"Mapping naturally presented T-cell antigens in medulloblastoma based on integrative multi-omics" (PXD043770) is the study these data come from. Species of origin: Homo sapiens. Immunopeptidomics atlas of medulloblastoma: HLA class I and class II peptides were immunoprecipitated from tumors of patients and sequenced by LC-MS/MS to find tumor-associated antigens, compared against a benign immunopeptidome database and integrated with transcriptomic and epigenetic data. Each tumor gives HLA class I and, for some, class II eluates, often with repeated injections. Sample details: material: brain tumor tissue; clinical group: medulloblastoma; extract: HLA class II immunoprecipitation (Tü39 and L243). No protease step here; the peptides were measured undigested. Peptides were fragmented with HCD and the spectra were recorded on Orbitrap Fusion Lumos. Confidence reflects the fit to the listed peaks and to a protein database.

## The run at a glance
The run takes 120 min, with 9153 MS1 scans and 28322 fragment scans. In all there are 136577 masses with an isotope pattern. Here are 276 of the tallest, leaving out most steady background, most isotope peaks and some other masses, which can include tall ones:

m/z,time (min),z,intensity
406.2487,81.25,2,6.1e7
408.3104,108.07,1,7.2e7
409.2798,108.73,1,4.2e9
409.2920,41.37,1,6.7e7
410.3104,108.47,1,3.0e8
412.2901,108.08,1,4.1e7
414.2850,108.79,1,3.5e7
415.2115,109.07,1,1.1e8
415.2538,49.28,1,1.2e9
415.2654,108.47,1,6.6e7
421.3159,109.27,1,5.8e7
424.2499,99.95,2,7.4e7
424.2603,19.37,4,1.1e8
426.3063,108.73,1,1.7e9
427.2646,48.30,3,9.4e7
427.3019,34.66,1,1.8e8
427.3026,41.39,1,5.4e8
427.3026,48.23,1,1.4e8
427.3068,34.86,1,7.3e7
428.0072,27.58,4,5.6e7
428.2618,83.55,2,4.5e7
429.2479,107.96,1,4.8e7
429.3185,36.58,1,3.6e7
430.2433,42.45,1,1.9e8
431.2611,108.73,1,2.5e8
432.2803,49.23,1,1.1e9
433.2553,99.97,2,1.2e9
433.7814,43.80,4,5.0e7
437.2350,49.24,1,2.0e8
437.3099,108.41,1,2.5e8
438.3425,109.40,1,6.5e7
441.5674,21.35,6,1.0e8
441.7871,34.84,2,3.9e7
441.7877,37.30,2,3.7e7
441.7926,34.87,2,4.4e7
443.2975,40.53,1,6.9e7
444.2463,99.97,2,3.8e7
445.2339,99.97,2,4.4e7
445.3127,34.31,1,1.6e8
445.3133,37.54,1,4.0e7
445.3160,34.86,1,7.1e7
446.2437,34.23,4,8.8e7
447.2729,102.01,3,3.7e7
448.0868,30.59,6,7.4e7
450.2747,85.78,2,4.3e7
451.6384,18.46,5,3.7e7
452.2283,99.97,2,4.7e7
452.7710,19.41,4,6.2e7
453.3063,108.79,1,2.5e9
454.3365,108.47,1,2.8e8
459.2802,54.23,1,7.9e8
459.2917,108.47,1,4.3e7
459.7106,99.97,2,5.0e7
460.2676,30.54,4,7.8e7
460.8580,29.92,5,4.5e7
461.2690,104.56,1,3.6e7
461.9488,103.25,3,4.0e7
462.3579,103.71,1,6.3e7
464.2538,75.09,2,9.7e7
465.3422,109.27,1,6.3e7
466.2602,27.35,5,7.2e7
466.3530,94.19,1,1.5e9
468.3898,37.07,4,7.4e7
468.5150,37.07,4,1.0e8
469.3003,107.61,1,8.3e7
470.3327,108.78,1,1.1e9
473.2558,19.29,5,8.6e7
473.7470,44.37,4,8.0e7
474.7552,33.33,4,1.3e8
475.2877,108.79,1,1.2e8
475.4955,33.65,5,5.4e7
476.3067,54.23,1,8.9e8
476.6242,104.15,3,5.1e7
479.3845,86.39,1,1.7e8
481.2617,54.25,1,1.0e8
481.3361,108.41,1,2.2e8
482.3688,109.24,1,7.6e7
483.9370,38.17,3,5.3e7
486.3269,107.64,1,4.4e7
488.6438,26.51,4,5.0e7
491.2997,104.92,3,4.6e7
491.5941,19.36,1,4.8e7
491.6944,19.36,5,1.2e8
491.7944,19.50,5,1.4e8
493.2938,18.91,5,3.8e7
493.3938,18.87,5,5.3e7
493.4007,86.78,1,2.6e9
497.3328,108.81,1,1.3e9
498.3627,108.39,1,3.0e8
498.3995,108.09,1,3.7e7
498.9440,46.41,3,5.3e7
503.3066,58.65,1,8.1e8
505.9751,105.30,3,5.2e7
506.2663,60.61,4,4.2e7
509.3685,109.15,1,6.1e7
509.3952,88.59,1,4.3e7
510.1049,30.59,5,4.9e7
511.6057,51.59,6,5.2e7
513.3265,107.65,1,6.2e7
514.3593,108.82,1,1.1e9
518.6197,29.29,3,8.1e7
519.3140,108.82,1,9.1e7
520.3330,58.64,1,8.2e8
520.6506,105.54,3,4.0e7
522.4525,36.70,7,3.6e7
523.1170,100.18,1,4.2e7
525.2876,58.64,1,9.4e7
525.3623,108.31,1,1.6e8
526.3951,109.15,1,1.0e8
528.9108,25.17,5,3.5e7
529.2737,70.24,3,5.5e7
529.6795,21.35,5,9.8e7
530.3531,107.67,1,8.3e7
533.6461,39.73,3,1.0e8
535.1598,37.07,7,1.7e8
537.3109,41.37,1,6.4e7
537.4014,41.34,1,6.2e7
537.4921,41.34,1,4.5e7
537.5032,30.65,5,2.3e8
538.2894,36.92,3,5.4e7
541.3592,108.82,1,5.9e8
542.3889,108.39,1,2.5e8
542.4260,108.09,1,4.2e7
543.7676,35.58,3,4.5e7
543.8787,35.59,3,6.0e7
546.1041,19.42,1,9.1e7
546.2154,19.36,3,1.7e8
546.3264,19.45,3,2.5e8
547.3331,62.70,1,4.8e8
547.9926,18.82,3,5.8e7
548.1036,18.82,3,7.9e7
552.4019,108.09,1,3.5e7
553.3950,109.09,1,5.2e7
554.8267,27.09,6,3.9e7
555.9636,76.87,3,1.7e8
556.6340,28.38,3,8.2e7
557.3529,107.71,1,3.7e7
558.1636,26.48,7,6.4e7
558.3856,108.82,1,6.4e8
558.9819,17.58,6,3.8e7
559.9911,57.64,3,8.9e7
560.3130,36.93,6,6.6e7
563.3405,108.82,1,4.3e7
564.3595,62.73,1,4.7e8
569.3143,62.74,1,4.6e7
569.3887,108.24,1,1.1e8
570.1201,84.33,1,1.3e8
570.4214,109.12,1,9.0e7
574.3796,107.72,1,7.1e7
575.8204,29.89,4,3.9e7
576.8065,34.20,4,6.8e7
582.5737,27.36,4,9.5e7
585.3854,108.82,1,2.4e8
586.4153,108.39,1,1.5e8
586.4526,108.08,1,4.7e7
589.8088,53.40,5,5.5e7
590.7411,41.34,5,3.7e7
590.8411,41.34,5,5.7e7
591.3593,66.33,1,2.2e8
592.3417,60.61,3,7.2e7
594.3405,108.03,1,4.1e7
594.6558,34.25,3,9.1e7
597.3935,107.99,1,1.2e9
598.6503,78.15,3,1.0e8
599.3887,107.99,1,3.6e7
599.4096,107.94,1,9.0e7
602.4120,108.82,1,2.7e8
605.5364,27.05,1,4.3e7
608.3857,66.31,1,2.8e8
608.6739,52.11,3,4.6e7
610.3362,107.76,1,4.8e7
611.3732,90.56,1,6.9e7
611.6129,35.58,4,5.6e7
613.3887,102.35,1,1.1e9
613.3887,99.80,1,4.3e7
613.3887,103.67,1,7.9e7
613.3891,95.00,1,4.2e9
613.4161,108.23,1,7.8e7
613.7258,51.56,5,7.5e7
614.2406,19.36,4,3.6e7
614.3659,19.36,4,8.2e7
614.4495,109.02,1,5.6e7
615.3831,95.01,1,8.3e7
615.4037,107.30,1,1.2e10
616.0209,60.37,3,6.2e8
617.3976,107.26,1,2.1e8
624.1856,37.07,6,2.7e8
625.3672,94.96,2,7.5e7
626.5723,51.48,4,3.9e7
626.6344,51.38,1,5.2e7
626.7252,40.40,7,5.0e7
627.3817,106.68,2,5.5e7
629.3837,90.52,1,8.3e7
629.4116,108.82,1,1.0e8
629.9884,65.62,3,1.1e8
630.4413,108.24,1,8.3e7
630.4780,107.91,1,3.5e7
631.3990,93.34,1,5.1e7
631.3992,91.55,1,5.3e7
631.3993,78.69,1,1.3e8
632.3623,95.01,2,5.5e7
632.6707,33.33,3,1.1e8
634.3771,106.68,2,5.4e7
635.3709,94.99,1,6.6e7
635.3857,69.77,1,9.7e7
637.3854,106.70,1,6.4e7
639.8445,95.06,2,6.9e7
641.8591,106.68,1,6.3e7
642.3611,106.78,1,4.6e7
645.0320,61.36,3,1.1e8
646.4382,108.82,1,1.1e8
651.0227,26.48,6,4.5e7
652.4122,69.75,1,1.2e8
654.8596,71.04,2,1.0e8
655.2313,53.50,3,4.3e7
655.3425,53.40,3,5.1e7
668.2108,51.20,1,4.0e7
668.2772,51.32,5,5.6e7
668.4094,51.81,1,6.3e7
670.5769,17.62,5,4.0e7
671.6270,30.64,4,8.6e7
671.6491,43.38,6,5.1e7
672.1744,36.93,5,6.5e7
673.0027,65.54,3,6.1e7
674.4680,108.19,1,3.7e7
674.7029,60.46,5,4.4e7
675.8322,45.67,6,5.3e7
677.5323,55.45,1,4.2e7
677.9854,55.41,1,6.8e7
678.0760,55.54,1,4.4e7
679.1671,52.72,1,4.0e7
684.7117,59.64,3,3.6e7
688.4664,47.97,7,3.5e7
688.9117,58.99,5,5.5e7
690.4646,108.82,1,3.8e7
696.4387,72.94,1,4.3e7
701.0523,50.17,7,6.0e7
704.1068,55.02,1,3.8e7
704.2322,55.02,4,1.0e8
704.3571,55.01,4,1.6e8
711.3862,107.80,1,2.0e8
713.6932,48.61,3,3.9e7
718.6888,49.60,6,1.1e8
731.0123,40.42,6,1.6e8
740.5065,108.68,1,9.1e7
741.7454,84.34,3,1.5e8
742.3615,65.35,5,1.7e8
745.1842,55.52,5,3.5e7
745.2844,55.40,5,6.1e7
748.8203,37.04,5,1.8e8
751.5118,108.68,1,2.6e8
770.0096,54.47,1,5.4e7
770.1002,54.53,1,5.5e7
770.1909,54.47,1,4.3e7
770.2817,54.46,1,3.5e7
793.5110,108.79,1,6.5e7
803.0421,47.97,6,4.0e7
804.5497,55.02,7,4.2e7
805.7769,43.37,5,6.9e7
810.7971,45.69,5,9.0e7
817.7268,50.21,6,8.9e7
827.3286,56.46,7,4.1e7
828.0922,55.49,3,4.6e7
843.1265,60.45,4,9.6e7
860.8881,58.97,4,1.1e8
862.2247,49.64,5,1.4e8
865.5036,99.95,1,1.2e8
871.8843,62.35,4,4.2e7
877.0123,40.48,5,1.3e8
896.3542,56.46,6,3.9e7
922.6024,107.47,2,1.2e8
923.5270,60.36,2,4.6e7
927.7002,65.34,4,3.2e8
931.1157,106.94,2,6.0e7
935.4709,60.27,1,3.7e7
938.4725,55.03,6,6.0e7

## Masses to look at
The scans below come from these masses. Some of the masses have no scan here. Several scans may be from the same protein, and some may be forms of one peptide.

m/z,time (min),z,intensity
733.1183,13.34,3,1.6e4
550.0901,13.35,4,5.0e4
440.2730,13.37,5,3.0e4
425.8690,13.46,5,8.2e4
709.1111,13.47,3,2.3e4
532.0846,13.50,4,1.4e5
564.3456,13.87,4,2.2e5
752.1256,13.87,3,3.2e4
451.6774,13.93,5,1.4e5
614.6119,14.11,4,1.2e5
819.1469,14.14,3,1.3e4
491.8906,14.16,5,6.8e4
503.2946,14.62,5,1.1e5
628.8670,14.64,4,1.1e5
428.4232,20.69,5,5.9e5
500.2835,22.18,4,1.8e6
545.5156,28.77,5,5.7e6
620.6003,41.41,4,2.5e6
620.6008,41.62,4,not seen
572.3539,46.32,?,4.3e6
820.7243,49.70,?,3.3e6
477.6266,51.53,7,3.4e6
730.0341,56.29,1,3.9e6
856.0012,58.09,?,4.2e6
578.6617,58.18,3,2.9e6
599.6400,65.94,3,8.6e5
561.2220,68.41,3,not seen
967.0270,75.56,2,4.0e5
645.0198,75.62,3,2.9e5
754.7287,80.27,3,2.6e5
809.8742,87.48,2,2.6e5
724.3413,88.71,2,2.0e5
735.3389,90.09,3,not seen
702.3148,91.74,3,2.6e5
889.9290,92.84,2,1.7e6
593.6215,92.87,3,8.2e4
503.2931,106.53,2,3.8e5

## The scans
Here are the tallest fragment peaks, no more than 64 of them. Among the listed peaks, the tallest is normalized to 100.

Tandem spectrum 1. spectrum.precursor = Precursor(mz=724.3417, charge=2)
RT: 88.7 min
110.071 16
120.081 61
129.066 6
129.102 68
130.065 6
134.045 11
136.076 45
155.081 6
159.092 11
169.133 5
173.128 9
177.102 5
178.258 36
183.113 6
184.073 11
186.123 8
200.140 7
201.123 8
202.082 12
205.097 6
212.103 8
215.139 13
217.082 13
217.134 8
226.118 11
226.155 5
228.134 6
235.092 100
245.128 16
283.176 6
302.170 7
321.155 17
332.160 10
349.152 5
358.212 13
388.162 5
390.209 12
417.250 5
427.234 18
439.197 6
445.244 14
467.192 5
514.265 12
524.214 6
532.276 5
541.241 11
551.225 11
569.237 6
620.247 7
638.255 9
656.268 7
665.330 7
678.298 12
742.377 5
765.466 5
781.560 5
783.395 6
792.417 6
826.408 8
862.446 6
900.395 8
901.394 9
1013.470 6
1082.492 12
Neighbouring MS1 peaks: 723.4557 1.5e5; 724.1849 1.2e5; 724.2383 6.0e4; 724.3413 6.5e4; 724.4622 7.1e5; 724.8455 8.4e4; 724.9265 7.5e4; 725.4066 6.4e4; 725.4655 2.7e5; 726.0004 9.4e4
Identified fragments: imm F (120.081), y1 (134.045), imm Y (136.076), internal LS-CO (173.128), internal GF-CO (177.102), internal LS-H2O (183.113), b3-H2O (184.073), internal LS (201.123), b3 (202.082), internal GF (205.097), internal IT (215.139), y2-H2O (217.082), internal PF-CO (217.134), y2 (235.092), internal PF (245.128), internal SIT (302.170), a4 (321.155), internal SPF (332.160), b4 (349.152), internal PFL (358.212), b5-H2O (388.162), internal SPFL (445.244), a6 (541.241), b6-H2O (551.225), b6 (569.237), b7-H2O (638.255), b7 (656.268), y7 (792.417), b9 (900.395), b9 iso1 (901.394), b10 (1013.470), b11-H2O (1082.492)
Peptide: SGGFGYSPFLSITD
Confidence: firm, 99%

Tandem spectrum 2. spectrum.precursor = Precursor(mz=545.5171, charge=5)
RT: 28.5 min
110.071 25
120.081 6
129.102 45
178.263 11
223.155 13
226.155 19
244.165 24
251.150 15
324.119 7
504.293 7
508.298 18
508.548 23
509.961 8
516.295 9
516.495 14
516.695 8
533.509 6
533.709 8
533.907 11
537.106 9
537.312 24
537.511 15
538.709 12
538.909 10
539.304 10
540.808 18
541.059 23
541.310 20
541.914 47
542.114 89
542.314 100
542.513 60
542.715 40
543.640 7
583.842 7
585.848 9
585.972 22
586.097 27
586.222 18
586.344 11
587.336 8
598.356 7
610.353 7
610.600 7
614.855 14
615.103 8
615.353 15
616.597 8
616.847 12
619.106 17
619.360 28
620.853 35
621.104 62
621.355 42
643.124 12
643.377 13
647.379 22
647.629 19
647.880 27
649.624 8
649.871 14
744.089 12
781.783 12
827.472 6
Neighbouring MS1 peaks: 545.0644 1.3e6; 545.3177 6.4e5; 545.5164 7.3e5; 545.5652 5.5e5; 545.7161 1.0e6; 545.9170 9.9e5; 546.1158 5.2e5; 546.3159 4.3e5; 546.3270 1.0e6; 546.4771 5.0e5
Identified fragments: nothing assigned
Peptide: unknown

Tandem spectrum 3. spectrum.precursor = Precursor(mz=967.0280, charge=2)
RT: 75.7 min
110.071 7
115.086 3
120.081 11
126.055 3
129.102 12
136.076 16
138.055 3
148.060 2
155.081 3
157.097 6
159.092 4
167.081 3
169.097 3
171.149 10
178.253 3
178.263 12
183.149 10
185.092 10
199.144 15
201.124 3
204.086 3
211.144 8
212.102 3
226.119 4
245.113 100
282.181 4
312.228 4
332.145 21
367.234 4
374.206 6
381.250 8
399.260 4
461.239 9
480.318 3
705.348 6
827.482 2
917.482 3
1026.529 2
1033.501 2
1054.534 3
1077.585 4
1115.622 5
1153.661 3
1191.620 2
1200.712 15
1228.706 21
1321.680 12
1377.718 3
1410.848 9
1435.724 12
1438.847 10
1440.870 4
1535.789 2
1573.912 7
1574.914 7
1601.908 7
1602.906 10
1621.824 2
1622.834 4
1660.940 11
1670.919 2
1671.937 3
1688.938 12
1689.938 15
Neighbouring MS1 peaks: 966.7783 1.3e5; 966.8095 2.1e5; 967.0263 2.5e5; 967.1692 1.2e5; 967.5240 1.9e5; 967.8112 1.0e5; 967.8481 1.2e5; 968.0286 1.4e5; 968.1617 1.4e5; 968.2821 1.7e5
Identified fragments: imm Y (136.076), y1 (148.060), internal SP-CO (157.097), internal SP-H2O (167.081), a2 (171.149), internal LP-CO (183.149), internal SP (185.092), b2 (199.144), internal IS (201.124), internal LP (211.144), internal NP (212.102), y2 (245.113), b3 (312.228), y3 (332.145), internal PIY (374.206), b4-H2O (381.250), b4 (399.260), internal PIYS (461.239), b5-H2O (480.318), y6 (705.348), b10 (1115.622), a11 (1200.712), b11 (1228.706), y11 (1321.680), a13 (1410.848), y12 (1435.724), b13 (1438.847), a14 (1573.912), a14 iso1 (1574.914), b14 (1601.908), b14 iso1 (1602.906), y14 (1621.824), y14 iso1 (1622.834), a15 (1660.940), b15-H2O (1670.919), b15 (1688.938), b15 iso1 (1689.938)
Peptide: VVISVNPYRSLPIYSPE
Confidence: firm, 99%

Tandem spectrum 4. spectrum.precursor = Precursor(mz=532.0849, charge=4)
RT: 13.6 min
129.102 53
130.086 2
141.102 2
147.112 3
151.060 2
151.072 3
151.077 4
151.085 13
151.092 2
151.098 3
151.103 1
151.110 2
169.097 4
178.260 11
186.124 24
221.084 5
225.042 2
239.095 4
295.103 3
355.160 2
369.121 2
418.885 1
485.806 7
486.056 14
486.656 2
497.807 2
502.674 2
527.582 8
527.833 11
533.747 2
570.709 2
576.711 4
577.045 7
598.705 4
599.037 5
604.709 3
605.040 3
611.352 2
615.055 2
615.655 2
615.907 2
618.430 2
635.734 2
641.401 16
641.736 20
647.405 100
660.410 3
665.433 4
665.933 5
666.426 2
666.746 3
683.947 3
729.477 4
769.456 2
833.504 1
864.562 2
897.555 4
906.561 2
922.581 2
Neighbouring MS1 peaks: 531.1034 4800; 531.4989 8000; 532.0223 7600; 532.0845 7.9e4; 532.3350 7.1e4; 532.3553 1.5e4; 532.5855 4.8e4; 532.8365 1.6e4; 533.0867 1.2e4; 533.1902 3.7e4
Identified fragments: y1-H2O (129.102), y1-NH3 (130.086), y1 (147.112), b2-NH3 (169.097), b2 (186.124), internal PDAA (355.160), y18^4 (485.806), y18^4 iso1 (486.056), y13^3 (486.656), precursor-H2O^4 (527.582), precursor-NH3^4 (527.833), y16^3 (576.711), y16^3 iso1 (577.045), internal PDAAKK (611.352), y17^3 (615.055), y5 (618.430), y18^3 (647.405), b19^3 (660.410), y12^2 (665.433), y12^2 iso1 (665.933), y13^2 (729.477), y16^2 (864.562)
Peptide: GKPDAAKKGVVKAEKSKKKK
Confidence: good, 90%

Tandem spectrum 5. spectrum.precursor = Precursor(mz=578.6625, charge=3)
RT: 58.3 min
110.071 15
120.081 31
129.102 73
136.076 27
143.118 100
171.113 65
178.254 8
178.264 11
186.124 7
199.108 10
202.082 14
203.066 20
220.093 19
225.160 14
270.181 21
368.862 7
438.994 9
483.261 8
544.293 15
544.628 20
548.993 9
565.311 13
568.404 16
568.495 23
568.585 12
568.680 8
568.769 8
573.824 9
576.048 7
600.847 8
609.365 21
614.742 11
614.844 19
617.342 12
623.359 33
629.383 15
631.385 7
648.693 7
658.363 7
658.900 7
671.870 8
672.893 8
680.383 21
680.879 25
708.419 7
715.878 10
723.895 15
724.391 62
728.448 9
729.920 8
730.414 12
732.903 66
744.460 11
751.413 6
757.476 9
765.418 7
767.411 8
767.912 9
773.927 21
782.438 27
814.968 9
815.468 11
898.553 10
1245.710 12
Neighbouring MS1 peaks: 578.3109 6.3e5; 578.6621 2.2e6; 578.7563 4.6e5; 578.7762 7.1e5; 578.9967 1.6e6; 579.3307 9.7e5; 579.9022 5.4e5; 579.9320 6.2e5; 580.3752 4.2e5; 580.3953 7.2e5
Identified fragments: imm F (120.081), imm Y (136.076), a2 (143.118), b2 (171.113), y2-H2O (202.082), y2-NH3 (203.066), y2 (220.093), b3 (270.181), internal PLRYV (629.383), b12^2 (708.419), y12-H2O^2 (723.895), y12-NH3^2 (724.391), y12^2 (732.903), internal PLRYVK (757.476), y13-NH3^2 (773.927), y13^2 (782.438), b14^2 (814.968), b14^2 iso1 (815.468), b8 (898.553)
Peptide: GIVPLRYVKFQNVNS
Confidence: good, 90%

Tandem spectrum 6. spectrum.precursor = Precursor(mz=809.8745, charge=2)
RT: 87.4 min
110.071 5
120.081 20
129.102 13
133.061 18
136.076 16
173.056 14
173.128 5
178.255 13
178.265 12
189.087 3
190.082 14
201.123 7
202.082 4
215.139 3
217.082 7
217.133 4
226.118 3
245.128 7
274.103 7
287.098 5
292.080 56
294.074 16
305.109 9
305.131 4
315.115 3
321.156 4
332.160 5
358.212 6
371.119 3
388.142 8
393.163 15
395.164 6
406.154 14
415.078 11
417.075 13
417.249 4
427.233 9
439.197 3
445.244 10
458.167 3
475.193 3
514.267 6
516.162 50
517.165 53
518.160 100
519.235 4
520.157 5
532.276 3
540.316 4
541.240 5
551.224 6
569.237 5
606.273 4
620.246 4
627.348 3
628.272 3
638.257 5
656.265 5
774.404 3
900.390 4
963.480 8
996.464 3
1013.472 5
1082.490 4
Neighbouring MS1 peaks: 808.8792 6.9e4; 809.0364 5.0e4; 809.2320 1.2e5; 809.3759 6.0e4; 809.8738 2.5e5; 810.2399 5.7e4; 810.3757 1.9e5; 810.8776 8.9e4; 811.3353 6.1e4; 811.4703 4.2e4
Against scan 1, the neutral mass is about 171.07 Da heavier. Recurring here: that scan's b3, b6, b7, b9 and b10. Moved by the same mass: scan 1's y1 to 305.109 (y3 here), y2 to 406.154 (y4 here), y7 to 963.480 (y9 here).
Identified fragments: imm F (120.081), y1 (133.061), imm Y (136.076), y2-NH3 (173.056), y2 (190.082), b3 (202.082), internal TDG (274.103), y3-H2O (287.098), y3 (305.109), internal SPF (332.160), internal PFL (358.212), y4-H2O (388.142), y4 (406.154), internal SPFL (445.244), a6 (541.240), b6-H2O (551.224), b6 (569.237), y6 (606.273), a7 (628.272), b7-H2O (638.257), b7 (656.265), b9 (900.390), y9 (963.480), b10 (1013.472), b11-H2O (1082.490)
Peptide: SGGFGYSPFLSITDGN
Confidence: firm, 99%

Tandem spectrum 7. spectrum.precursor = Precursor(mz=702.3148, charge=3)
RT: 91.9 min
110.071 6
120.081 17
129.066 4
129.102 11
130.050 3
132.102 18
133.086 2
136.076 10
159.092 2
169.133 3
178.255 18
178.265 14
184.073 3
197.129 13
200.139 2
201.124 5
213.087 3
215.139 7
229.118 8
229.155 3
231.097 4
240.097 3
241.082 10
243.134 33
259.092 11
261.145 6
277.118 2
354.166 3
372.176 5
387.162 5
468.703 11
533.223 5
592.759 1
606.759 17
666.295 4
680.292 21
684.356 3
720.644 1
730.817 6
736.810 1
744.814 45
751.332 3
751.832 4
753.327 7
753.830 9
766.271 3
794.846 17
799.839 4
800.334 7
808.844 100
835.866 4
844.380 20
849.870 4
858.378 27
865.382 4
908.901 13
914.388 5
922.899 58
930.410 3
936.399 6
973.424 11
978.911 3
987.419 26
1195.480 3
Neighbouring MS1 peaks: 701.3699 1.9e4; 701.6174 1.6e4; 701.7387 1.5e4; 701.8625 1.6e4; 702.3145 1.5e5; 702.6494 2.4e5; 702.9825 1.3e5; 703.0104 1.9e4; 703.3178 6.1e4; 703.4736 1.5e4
Identified fragments: imm F (120.081), y1 (132.102), internal VE-CO (201.124), internal VE (229.118), internal EE-CO (231.097), internal EE-H2O (241.082), y2-H2O (243.134), internal EE (259.092), y2 (261.145), internal EF (277.118), y3-H2O (372.176), b3 (387.162), b7^2 (468.703), b8^2 (533.223), b9^2 (606.759), b10^2 (680.292), b11^2 (744.814), b12-H2O^2 (799.839), b12-NH3^2 (800.334), b12^2 (808.844), b13-NH3^2 (849.870), b13^2 (858.378), b14-NH3^2 (914.388), b14^2 (922.899), b7 (936.399), b15-NH3^2 (978.911), b15^2 (987.419), b9-NH3 (1195.480)
Peptide: DRDRFMDEFFEQVEEI
Confidence: firm, 99%

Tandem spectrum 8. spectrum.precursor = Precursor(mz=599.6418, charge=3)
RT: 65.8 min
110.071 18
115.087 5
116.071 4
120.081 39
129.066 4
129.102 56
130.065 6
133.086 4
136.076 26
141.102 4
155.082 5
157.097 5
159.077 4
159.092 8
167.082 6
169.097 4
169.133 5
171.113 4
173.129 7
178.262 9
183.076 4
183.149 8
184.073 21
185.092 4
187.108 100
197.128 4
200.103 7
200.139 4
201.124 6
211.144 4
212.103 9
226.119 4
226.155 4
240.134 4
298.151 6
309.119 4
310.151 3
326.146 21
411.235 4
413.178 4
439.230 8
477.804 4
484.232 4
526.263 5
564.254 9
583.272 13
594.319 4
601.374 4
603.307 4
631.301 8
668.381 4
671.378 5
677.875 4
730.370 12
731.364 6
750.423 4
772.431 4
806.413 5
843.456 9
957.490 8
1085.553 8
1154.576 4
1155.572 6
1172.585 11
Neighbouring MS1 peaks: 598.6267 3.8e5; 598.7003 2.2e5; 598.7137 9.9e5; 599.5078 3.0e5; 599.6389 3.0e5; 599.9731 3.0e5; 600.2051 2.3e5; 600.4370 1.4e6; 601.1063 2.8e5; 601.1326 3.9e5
Identified fragments: imm H (110.071), imm F (120.081), y2-H2O (169.097), b2-NH3 (183.076), y2 (187.108), b2 (200.103), internal PNN (326.146), internal SPNN (413.178), internal PNNI (439.230), b4 (484.232), a5 (603.307), b5 (631.301), b6 (730.370), b7 (843.456), b8 (957.490), b9 (1085.553), b10-H2O (1154.576), b10 (1172.585)
Peptide: AQFHFVLNQSPNNIPA
Confidence: firm, 99%

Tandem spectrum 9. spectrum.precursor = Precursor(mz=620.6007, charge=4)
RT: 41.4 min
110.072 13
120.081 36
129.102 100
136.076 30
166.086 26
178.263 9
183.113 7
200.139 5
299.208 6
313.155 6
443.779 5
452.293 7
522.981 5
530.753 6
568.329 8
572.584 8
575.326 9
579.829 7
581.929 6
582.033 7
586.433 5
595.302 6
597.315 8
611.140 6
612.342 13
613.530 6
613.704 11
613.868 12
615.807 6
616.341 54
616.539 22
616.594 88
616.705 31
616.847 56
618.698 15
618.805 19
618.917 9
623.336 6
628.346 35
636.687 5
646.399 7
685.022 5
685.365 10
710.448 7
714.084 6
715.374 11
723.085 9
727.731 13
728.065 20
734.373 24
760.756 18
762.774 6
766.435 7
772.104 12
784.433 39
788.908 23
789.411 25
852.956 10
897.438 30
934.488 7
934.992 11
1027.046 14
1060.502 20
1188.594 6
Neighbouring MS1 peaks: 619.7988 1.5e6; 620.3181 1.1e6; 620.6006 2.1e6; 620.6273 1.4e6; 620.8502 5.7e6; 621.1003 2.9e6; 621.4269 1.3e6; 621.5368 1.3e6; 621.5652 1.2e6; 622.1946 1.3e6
Identified fragments: imm H (110.072), imm F (120.081), imm Y (136.076), y1 (166.086), b2-NH3 (183.113), b2 (200.139), b3 (299.208), y2 (313.155), b8-NH3^2 (443.779), b8^2 (452.293), y8^2 (530.753), y5 (597.315), precursor-NH3^4 (616.341), precursor-NH3^4 iso1 (616.594), precursor-NH3^4 iso2 (616.847), b11^2 (646.399), b12^2 (710.448), y11^2 (715.374), b18^3 (723.085), y17^3 (727.731), y17^3 iso1 (728.065), y6 (734.373), y18^3 (760.756), b19^3 (772.104), y19^3 (784.433), y12^2 (788.908), y12^2 iso1 (789.411), y13^2 (852.956), y7 (897.438), y14^2 (934.488), y14^2 iso1 (934.992), y16^2 (1027.046), y8 (1060.502), y9 (1188.594)
Peptide: KAVKGKYKFLQKYYHRGAFF
Confidence: firm, 99%

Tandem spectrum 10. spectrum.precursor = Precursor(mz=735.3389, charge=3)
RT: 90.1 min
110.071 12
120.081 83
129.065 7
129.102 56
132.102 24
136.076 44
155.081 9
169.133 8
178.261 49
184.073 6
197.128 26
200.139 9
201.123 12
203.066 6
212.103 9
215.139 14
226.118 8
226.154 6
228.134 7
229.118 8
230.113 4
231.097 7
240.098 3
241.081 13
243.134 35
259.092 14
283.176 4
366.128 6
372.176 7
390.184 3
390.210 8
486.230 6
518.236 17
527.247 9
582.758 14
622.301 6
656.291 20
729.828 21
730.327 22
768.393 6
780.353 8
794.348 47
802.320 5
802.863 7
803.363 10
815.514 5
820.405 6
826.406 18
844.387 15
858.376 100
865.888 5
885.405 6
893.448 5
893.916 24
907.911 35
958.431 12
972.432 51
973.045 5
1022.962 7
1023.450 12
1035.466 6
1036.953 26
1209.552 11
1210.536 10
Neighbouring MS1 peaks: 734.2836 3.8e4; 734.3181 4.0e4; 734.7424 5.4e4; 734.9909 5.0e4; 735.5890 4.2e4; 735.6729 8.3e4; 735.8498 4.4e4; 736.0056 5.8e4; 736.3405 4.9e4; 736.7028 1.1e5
Compared with scan 7, the neutral mass is about 99.07 Da heavier. The peaks in common include scan 7's y1. Shifted by that mass, divided by the ion's charge: that scan's b3 to 486.230 (b4 here), b7 to 1035.466 (b8 here), b7^2 to 518.236 (b8^2 here), b8^2 to 582.758 (b9^2 here), b9^2 to 656.291 (b10^2 here).
Identified fragments: imm F (120.081), y1 (132.102), internal QV-CO (200.139), internal VE-CO (201.123), internal QV (228.134), internal VE (229.118), internal EE-CO (231.097), internal EE-H2O (241.081), y2-H2O (243.134), internal EE (259.092), y3-H2O (372.176), y3 (390.184), b4 (486.230), b8^2 (518.236), b9^2 (582.758), b10^2 (656.291), b11^2 (729.828), b11^2 iso1 (730.327), b12^2 (794.348), b13^2 (858.376), b14^2 (907.911), b15^2 (972.432), b8 (1035.466), b16^2 (1036.953)
Peptide: VDRDRFMDEFFEQVEEI
Confidence: firm, 99%

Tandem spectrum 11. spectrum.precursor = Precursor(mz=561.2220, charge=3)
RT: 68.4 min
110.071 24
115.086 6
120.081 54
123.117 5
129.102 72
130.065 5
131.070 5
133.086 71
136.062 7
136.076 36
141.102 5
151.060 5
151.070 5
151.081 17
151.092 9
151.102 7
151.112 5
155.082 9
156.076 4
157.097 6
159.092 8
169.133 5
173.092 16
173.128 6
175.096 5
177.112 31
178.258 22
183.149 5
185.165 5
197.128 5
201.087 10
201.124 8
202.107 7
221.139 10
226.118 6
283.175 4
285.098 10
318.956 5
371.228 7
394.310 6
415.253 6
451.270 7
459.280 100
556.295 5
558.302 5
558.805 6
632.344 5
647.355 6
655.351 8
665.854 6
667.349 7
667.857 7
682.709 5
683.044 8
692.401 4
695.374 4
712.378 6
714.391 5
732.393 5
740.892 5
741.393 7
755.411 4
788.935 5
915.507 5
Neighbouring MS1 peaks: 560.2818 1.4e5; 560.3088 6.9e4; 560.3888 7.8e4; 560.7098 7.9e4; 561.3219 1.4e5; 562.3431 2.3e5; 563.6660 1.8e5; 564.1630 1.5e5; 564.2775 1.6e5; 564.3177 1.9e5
Identified fragments: nothing assigned
Peptide: no confident match

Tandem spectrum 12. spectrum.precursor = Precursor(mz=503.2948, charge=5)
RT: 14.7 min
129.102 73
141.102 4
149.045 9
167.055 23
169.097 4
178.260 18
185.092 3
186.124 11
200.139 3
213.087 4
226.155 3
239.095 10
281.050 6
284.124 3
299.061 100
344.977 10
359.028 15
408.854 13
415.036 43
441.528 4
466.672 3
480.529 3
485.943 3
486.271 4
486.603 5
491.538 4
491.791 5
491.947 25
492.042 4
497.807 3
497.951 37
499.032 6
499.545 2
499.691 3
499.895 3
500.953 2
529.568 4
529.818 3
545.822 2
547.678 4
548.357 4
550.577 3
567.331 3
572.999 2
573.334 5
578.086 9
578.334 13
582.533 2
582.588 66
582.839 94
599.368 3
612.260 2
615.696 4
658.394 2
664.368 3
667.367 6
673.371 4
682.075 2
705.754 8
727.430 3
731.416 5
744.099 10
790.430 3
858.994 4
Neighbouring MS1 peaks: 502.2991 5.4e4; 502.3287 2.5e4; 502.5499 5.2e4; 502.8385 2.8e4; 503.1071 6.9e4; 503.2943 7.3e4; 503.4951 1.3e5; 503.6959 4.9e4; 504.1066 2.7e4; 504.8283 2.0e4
Compared with scan 4, this peptide measures about 387.13 Da heavier. Recurring here: scan 4's b2. Shifted by that mass, divided by the ion's charge: scan 4's y12^2 to 858.994 (y15^2 here), y13^3 to 615.696 (y16^3 here), y16^3 to 705.754 (y19^3 here), y17^3 to 744.099 (y20^3 here).
Identified fragments: b2-NH3 (169.097), b2 (186.124), precursor-H2O^5 (499.691), precursor-H2O^5 iso1 (499.895), y9^2 (567.331), y15^3 (572.999), y16^3 (615.696), y17^3 (658.394), y11^2 (667.367), y18^3 (682.075), y19^3 (705.754), y12^2 (731.416), y20^3 (744.099), y6 (790.430), y15^2 (858.994)
Peptide: GKPDAAKKGVVKAEKSKKKKEEE
Confidence: good, 90%

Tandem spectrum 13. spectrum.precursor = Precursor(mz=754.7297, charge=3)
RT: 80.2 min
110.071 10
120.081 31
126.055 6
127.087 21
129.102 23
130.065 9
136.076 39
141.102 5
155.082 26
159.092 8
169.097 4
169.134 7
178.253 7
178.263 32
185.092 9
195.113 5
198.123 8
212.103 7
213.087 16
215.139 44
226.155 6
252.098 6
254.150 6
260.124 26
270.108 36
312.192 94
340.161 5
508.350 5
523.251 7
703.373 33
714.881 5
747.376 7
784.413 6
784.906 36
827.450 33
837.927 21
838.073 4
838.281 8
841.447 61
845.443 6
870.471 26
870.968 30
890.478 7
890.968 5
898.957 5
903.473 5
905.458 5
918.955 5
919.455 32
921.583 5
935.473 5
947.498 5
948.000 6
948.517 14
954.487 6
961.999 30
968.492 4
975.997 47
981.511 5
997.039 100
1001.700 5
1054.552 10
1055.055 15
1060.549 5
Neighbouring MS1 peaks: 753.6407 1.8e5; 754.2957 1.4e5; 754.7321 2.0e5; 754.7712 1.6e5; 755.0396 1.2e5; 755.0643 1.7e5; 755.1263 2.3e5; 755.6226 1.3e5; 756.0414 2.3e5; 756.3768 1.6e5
Identified fragments: imm F (120.081), a2 (127.087), imm Y (136.076), internal PA-CO (141.102), b2 (155.082), internal PA (169.097), internal PD-CO (185.092), internal PP (195.113), internal PD (213.087), y2 (215.139), b3-H2O (252.098), internal PGV (254.150), b3 (270.108), y3 (312.192), b6 (523.251), y6 (703.373), b15^2 (837.927), y14^2 (870.471), y14^2 iso1 (870.968), b16^2 (919.455), y16^2 (948.517), b17^2 (975.997), y17^2 (997.039), y18^2 (1054.552), y18^2 iso1 (1055.055)
Peptide: GPDPGVPAYRFVRFDYIPPV
Confidence: good, 90%

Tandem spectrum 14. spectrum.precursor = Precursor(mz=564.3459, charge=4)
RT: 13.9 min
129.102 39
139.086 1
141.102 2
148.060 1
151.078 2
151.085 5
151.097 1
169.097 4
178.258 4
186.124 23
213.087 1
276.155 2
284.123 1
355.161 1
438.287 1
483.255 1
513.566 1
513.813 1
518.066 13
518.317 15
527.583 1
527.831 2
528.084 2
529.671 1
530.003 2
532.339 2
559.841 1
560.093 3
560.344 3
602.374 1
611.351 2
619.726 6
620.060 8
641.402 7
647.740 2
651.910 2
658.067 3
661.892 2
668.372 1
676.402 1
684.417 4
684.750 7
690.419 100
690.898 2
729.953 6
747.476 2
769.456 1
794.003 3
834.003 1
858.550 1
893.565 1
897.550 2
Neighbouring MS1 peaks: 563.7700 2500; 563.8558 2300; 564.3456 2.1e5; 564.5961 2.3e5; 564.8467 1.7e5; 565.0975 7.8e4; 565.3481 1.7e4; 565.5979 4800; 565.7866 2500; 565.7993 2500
Compared with scan 4, this peptide measures about 129.04 Da heavier. The peaks in common include scan 4's b2. Shifted by that mass, divided by the ion's charge: scan 4's y1 to 276.155 (y2 here), y5 to 747.476 (y6 here), y12^2 to 729.953 (y13^2 here), y13^2 to 794.003 (y14^2 here), y13^3 to 529.671 (y14^3 here).
Identified fragments: y1 (148.060), b2-NH3 (169.097), b2 (186.124), internal PD (213.087), y2 (276.155), internal PDA (284.123), internal PDAA (355.161), y7^2 (438.287), internal PDAAK (483.255), y19^4 (518.066), y19^4 iso1 (518.317), y14^3 (529.671), y14^3 iso1 (530.003), precursor-H2O^4 (559.841), precursor-NH3^4 (560.093), precursor-NH3^4 iso1 (560.344), y10^2 (602.374), internal PDAAKK (611.351), y17^3 (619.726), y17^3 iso1 (620.060), y11^2 (651.910), y18^3 (658.067), b7 (668.372), y19^3 (690.419), y13^2 (729.953), y6 (747.476), y14^2 (794.003), y16^2 (893.565)
Peptide: GKPDAAKKGVVKAEKSKKKKE
Confidence: firm, 99%

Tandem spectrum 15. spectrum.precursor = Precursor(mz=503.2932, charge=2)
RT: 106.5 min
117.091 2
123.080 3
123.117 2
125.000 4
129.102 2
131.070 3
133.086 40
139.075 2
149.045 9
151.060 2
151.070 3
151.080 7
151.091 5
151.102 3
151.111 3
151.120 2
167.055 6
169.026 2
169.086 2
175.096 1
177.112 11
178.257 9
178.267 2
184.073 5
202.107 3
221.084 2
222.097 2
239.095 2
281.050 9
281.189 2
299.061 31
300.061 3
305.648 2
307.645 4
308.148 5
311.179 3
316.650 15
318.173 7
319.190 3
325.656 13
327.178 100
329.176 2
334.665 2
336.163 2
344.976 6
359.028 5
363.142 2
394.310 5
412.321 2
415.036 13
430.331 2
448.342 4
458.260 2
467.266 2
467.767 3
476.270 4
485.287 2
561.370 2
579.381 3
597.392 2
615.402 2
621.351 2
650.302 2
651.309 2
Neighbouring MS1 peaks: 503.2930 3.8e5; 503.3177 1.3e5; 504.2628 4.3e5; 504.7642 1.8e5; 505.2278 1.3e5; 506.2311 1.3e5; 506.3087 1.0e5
Identified fragments: nothing assigned
Peptide: not identified

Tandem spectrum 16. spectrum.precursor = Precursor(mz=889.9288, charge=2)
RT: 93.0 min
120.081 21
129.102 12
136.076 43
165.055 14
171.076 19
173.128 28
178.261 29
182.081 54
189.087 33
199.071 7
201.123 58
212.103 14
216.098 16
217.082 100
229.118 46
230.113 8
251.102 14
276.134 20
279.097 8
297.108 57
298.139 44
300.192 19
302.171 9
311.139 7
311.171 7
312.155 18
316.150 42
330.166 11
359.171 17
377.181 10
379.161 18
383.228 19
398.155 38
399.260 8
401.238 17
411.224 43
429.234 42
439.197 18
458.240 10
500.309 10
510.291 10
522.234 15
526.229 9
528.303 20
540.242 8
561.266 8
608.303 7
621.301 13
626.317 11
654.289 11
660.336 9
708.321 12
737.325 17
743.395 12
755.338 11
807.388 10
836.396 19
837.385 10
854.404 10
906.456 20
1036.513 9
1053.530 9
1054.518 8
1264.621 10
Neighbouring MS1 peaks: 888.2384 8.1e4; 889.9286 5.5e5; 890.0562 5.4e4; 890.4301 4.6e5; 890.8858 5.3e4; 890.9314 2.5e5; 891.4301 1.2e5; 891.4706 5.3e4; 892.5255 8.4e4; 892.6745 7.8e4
Identified fragments: imm F (120.081), imm Y (136.076), y1 (182.081), internal ES-CO (189.087), internal ES-H2O (199.071), a2 (201.123), internal QT-H2O (212.103), internal SQ (216.098), internal ES (217.082), b2 (229.118), internal QT (230.113), internal FQ (276.134), y2-H2O (279.097), y2 (297.108), b3-H2O (298.139), internal SLV (300.192), internal TVT (302.171), internal YF (311.139), internal ESL-H2O (312.155), b3 (316.150), internal ESL (330.166), internal FQT-H2O (359.171), internal FQT (377.181), internal SQY (379.161), y3 (398.155), a4 (401.238), b4-H2O (411.224), b4 (429.234), internal QYF (439.197), a5 (500.309), b5-H2O (510.291), internal SQYF (526.229), b5 (528.303), internal YFQT (540.242), y6-H2O (708.321), b7 (743.395), b8 (906.456), b9 (1053.530), b11-H2O (1264.621)
Peptide: VESLVSQYFQTVTDY
Confidence: firm, 99%

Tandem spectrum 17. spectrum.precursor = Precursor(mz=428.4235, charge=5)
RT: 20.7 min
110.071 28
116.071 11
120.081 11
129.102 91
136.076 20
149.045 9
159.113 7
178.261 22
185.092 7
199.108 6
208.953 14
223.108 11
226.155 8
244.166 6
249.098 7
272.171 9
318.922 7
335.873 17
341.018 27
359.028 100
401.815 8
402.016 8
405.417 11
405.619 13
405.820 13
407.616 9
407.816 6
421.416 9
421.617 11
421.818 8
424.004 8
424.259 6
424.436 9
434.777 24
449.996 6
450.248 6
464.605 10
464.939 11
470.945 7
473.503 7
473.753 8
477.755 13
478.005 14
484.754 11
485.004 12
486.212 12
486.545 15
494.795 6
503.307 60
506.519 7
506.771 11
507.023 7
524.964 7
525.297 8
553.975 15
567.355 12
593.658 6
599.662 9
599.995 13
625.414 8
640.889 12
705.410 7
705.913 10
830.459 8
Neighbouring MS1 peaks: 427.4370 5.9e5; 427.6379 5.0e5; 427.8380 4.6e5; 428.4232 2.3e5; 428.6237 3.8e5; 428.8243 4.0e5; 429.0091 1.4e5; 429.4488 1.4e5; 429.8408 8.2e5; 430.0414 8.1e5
Identified fragments: imm H (110.071), imm F (120.081), imm Y (136.076), a2 (185.092), y2 (272.171), y8^3 (335.873), y16^5 (405.417), y16^5 iso1 (405.619), y16^5 iso2 (405.820), y7^2 (434.777), y8-NH3^2 (494.795), y8^2 (503.307), y12^3 (524.964), y12^3 iso1 (525.297), y13^3 (553.975), y9^2 (567.355), y14^3 (599.662), y14^3 iso1 (599.995), y5 (625.414), y10^2 (640.889), y11^2 (705.410), y11^2 iso1 (705.913), y13^2 (830.459)
Peptide: DPEHSYEFKHSRPKKPR
Confidence: firm, 99%

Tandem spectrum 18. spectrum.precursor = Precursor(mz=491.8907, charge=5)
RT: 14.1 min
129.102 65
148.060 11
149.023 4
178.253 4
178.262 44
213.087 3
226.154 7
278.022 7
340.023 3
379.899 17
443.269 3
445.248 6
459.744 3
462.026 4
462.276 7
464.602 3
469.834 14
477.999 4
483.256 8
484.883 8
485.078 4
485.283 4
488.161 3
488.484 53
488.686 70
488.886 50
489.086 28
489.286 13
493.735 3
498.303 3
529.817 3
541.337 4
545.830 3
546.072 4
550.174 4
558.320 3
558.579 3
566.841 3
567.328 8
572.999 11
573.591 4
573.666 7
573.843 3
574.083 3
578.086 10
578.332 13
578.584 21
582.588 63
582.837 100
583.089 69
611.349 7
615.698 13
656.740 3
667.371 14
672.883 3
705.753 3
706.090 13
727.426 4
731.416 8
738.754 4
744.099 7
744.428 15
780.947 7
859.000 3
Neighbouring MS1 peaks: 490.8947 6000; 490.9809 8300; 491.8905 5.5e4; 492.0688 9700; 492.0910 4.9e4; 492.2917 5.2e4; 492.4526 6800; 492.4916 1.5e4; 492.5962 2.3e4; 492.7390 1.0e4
Relative to scan 12, this peptide measures about 57.02 Da lighter. Recurring here: that scan's y9^2, y11^2, y12^2, y15^2, y15^3, y16^3, y19^3 and y20^3.
Identified fragments: y1 (148.060), b2 (226.154), y11^3 (445.248), b5 (483.256), precursor-NH3^5 (488.484), precursor-NH3^5 iso1 (488.686), precursor-NH3^5 iso2 (488.886), precursor-NH3^5 iso3 (489.086), b10-NH3^2 (489.286), y9-H2O^2 (558.320), y9^2 (567.328), y15^3 (572.999), b6 (611.349), y16^3 (615.698), y11^2 (667.371), y19^3 (705.753), y12^2 (731.416), y20^3 (744.099), y20^3 iso1 (744.428), y13^2 (780.947), y15^2 (859.000)
Peptide: KPDAAKKGVVKAEKSKKKKEEE
Confidence: good, 90%

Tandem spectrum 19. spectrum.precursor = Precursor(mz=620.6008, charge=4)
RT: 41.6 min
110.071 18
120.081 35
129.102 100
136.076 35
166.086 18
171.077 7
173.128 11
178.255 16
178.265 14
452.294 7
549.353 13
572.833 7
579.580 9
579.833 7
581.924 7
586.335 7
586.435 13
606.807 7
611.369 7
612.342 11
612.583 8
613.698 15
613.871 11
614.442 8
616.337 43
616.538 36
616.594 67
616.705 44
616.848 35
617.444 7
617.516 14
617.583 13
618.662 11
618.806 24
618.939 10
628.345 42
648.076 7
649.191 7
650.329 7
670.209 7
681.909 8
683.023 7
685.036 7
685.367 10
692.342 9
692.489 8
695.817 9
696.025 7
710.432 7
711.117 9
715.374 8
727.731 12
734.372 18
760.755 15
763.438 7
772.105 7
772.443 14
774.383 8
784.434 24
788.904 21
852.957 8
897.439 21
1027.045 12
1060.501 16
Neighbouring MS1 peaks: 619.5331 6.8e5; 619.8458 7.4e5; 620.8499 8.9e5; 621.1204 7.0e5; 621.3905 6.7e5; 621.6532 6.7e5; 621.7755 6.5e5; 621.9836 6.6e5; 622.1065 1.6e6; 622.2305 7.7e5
The same precursor as scan 9 and at about the same time. Recurring here: that scan's y8, y11^2, y12^2, y13^2, y16^2, y17^3, y18^3 and y19^3.
Identified fragments: imm H (110.071), imm F (120.081), imm Y (136.076), y1 (166.086), b8^2 (452.294), y16^3 (685.036), y16^3 iso1 (685.367), y11^2 (715.374), y17^3 (727.731), y6 (734.372), y18^3 (760.755), b19^3 (772.105), b19^3 iso1 (772.443), y19^3 (784.434), y12^2 (788.904), y13^2 (852.957), y7 (897.439), y16^2 (1027.045), y8 (1060.501)
Peptide: KAVKGKYKFLQKYYHRGAFF
Confidence: firm, 99%

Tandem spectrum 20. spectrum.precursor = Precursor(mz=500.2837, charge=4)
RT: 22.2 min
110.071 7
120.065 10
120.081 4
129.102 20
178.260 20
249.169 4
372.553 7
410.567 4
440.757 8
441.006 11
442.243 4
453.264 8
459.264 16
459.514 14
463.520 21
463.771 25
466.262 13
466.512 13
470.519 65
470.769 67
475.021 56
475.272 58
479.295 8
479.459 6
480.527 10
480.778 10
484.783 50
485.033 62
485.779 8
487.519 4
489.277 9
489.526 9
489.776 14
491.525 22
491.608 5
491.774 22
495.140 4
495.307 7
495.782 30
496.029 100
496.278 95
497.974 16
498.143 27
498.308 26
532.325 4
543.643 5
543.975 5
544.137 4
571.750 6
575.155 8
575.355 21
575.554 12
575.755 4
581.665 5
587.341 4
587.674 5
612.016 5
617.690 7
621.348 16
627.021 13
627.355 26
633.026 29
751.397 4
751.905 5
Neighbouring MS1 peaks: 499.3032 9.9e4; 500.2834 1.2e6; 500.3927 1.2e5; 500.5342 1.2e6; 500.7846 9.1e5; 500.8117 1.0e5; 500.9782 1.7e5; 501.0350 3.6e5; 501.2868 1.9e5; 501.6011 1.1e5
Identified fragments: imm H (110.071), y1 (120.065), b4^2 (249.169), b9^3 (372.553), b10^3 (410.567), y7^2 (442.243), b11^3 (453.264), b12^3 (491.608), precursor-H2O^4 (495.782), precursor-NH3^4 (496.029), precursor-NH3^4 iso1 (496.278), b13^3 (543.643), b13^3 iso1 (543.975), b15^3 (627.021), b15^3 iso1 (627.355), y12^2 (751.397), y12^2 iso1 (751.905)
Peptide: ALRRYVRAENKDRLHT
Confidence: good, 90%

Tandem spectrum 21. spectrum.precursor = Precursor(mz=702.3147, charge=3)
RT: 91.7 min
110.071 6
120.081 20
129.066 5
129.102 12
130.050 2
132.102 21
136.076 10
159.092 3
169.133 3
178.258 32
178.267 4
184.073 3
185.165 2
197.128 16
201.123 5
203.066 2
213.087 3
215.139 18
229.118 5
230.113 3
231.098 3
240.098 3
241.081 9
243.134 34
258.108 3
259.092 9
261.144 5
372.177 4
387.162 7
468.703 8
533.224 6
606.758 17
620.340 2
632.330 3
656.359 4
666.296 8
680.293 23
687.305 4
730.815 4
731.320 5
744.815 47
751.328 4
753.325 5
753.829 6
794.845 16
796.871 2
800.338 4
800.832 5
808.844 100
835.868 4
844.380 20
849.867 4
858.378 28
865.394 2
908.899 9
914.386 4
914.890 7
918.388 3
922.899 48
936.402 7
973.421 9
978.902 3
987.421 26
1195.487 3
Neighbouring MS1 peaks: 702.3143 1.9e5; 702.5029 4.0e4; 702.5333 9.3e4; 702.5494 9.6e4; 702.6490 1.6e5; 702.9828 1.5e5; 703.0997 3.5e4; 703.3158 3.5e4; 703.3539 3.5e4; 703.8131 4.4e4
Same precursor as scan 7 and at about the same time. The peaks in common include scan 7's b10^2, b11^2, b12^2, b13^2, b14^2, b15^2, y1 and y2.
Identified fragments: imm F (120.081), y1 (132.102), internal VE-CO (201.123), internal VE (229.118), internal EQ-CO (230.113), internal EE-CO (231.098), internal EQ-H2O (240.098), internal EE-H2O (241.081), y2-H2O (243.134), internal EQ (258.108), internal EE (259.092), y2 (261.144), y3-H2O (372.177), b3 (387.162), b7^2 (468.703), b8^2 (533.224), b9^2 (606.758), b10^2 (680.293), b11^2 (744.815), b12-NH3^2 (800.338), b12-NH3^2 iso1 (800.832), b12^2 (808.844), b13-NH3^2 (849.867), b13^2 (858.378), y14-NH3^2 (908.899), b14-NH3^2 (914.386), b14-NH3^2 iso1 (914.890), b7-H2O (918.388), b14^2 (922.899), b7 (936.402), b15-NH3^2 (978.902), b15^2 (987.421), b9-NH3 (1195.487)
Peptide: DRDRFMDEFFEQVEEI
Confidence: firm, 99%

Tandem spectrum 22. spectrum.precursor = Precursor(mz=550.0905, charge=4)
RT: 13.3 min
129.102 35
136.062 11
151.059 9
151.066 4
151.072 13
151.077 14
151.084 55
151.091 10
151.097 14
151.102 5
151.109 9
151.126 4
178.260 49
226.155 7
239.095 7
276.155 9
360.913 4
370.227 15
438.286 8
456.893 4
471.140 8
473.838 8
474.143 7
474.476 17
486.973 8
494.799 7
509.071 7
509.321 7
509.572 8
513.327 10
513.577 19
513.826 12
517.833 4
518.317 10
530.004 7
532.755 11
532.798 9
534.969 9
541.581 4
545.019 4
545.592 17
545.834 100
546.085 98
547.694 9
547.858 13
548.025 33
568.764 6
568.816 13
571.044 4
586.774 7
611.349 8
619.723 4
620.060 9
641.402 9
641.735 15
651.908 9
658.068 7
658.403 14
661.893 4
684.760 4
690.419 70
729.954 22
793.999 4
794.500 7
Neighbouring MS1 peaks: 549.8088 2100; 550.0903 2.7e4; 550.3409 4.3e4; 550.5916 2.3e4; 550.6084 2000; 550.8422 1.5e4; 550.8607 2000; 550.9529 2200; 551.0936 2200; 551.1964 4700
Compared with scan 14, this peptide measures about 57.02 Da lighter. Recurring here: scan 14's y2, y7^2, y11^2, y13^2, y14^2, y17^3, y18^3 and y19^3. Moved by the same mass: scan 14's b7 to 611.349 (b6 here).
Identified fragments: b2 (226.155), y2 (276.155), b7^2 (370.227), y7^2 (438.286), y13^3 (486.973), precursor-H2O^4 (545.592), precursor-NH3^4 (545.834), precursor-NH3^4 iso1 (546.085), b6 (611.349), y17^3 (619.723), y17^3 iso1 (620.060), b18^3 (641.402), b18^3 iso1 (641.735), y11^2 (651.908), y18^3 (658.068), y18^3 iso1 (658.403), b13^2 (661.893), y19^3 (690.419), y13^2 (729.954), y14^2 (793.999), y14^2 iso1 (794.500)
Peptide: KPDAAKKGVVKAEKSKKKKE
Confidence: good, 90%

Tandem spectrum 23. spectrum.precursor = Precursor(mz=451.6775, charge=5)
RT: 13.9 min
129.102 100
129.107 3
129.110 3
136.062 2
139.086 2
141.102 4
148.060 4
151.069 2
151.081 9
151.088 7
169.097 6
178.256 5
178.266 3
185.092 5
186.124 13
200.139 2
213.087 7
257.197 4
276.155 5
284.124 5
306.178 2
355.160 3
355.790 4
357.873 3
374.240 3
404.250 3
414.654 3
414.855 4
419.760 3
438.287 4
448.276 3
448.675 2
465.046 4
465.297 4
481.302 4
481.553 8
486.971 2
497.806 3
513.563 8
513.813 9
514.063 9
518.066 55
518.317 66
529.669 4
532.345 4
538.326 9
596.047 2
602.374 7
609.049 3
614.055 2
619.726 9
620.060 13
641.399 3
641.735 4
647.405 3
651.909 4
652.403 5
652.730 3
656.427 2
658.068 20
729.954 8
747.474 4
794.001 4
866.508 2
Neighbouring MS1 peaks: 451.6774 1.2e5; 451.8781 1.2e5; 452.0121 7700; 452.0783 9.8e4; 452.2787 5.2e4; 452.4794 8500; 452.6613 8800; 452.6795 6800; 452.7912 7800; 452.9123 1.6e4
Same neutral mass as scan 14, in a different charge state and at about the same time. Shared peaks include that scan's y7^2, y10^2, y11^2, y13^2, y14^2, y14^3, y17^3 and y18^3.
Identified fragments: y1 (148.060), b2-NH3 (169.097), b2 (186.124), y2 (276.155), internal PDA (284.124), internal PDAA (355.160), y6^2 (374.240), y3 (404.250), y19^5 (414.654), y19^5 iso1 (414.855), y7^2 (438.287), precursor-NH3^5 (448.276), y13^3 (486.971), y14^3 (529.669), y4 (532.345), y9^2 (538.326), y16^3 (596.047), y10^2 (602.374), y17^3 (619.726), y17^3 iso1 (620.060), y11^2 (651.909), y18^3 (658.068), y13^2 (729.954), y6 (747.474), y14^2 (794.001)
Peptide: GKPDAAKKGVVKAEKSKKKKE
Confidence: firm, 99%

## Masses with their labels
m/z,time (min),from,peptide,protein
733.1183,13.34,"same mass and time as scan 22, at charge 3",KPDAAKKGVVKAEKSKKKKE,HMGB1
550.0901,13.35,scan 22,KPDAAKKGVVKAEKSKKKKE,HMGB1
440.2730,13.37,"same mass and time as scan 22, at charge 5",KPDAAKKGVVKAEKSKKKKE,HMGB1
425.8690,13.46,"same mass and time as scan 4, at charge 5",GKPDAAKKGVVKAEKSKKKK,HMGB1
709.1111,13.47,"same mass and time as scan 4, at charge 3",GKPDAAKKGVVKAEKSKKKK,HMGB1
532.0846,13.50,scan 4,GKPDAAKKGVVKAEKSKKKK,HMGB1
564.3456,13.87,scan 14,GKPDAAKKGVVKAEKSKKKKE,HMGB1
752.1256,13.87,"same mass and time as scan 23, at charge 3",GKPDAAKKGVVKAEKSKKKKE,HMGB1
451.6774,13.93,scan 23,GKPDAAKKGVVKAEKSKKKKE,HMGB1
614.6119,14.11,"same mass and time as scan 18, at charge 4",KPDAAKKGVVKAEKSKKKKEEE,HMGB1
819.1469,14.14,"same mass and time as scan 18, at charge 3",KPDAAKKGVVKAEKSKKKKEEE,HMGB1
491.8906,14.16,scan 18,KPDAAKKGVVKAEKSKKKKEEE,HMGB1
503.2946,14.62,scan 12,GKPDAAKKGVVKAEKSKKKKEEE,HMGB1
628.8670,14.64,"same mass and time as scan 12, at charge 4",GKPDAAKKGVVKAEKSKKKKEEE,HMGB1
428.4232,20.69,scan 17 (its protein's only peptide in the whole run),DPEHSYEFKHSRPKKPR,GBE1 (rests on one peptide)
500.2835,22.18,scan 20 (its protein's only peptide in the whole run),ALRRYVRAENKDRLHT,APLP2 (rests on one peptide)
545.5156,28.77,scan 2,no label,-
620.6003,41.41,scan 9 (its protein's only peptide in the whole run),KAVKGKYKFLQKYYHRGAFF,MFAP1 (rests on one peptide)
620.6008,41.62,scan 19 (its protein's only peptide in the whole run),KAVKGKYKFLQKYYHRGAFF,MFAP1 (rests on one peptide)
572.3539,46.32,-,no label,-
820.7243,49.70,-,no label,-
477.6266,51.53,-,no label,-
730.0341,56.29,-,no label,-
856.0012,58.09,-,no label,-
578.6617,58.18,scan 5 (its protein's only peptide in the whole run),GIVPLRYVKFQNVNS,TXNL1 (rests on one peptide)
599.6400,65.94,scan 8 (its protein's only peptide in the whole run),AQFHFVLNQSPNNIPA,CTR9 (rests on one peptide)
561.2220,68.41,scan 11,no label,-
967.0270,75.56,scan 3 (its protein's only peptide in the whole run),VVISVNPYRSLPIYSPE,MYO1B (rests on one peptide)
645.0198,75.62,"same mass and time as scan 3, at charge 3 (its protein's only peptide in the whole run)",VVISVNPYRSLPIYSPE,MYO1B (rests on one peptide)
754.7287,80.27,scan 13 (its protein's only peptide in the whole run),GPDPGVPAYRFVRFDYIPPV,THBS2 (rests on one peptide)
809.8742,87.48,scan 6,SGGFGYSPFLSITDGN,MLF2
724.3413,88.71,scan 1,SGGFGYSPFLSITD,MLF2
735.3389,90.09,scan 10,VDRDRFMDEFFEQVEEI,STX1A
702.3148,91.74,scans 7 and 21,DRDRFMDEFFEQVEEI,STX1A
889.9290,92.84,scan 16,VESLVSQYFQTVTDY,APOA2
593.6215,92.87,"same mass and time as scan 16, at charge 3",VESLVSQYFQTVTDY,APOA2
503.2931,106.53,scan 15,no label,-

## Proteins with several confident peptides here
- Scans 1 and 6: 2 peptides of Myeloid leukemia factor 2 (MLF2, Q15773). These scans cover residues 32-47 of its 248 residues.
- Scans 4, 12, 14, 18, 22 and 23: 5 peptides of High mobility group protein B1 (HMGB1, P09429). These scans cover residues 166-188 of its 215 residues.
- Scans 7, 10 and 21: 2 peptides of Syntaxin-1A (STX1A, Q16623). These scans cover residues 24-40 of its 288 residues.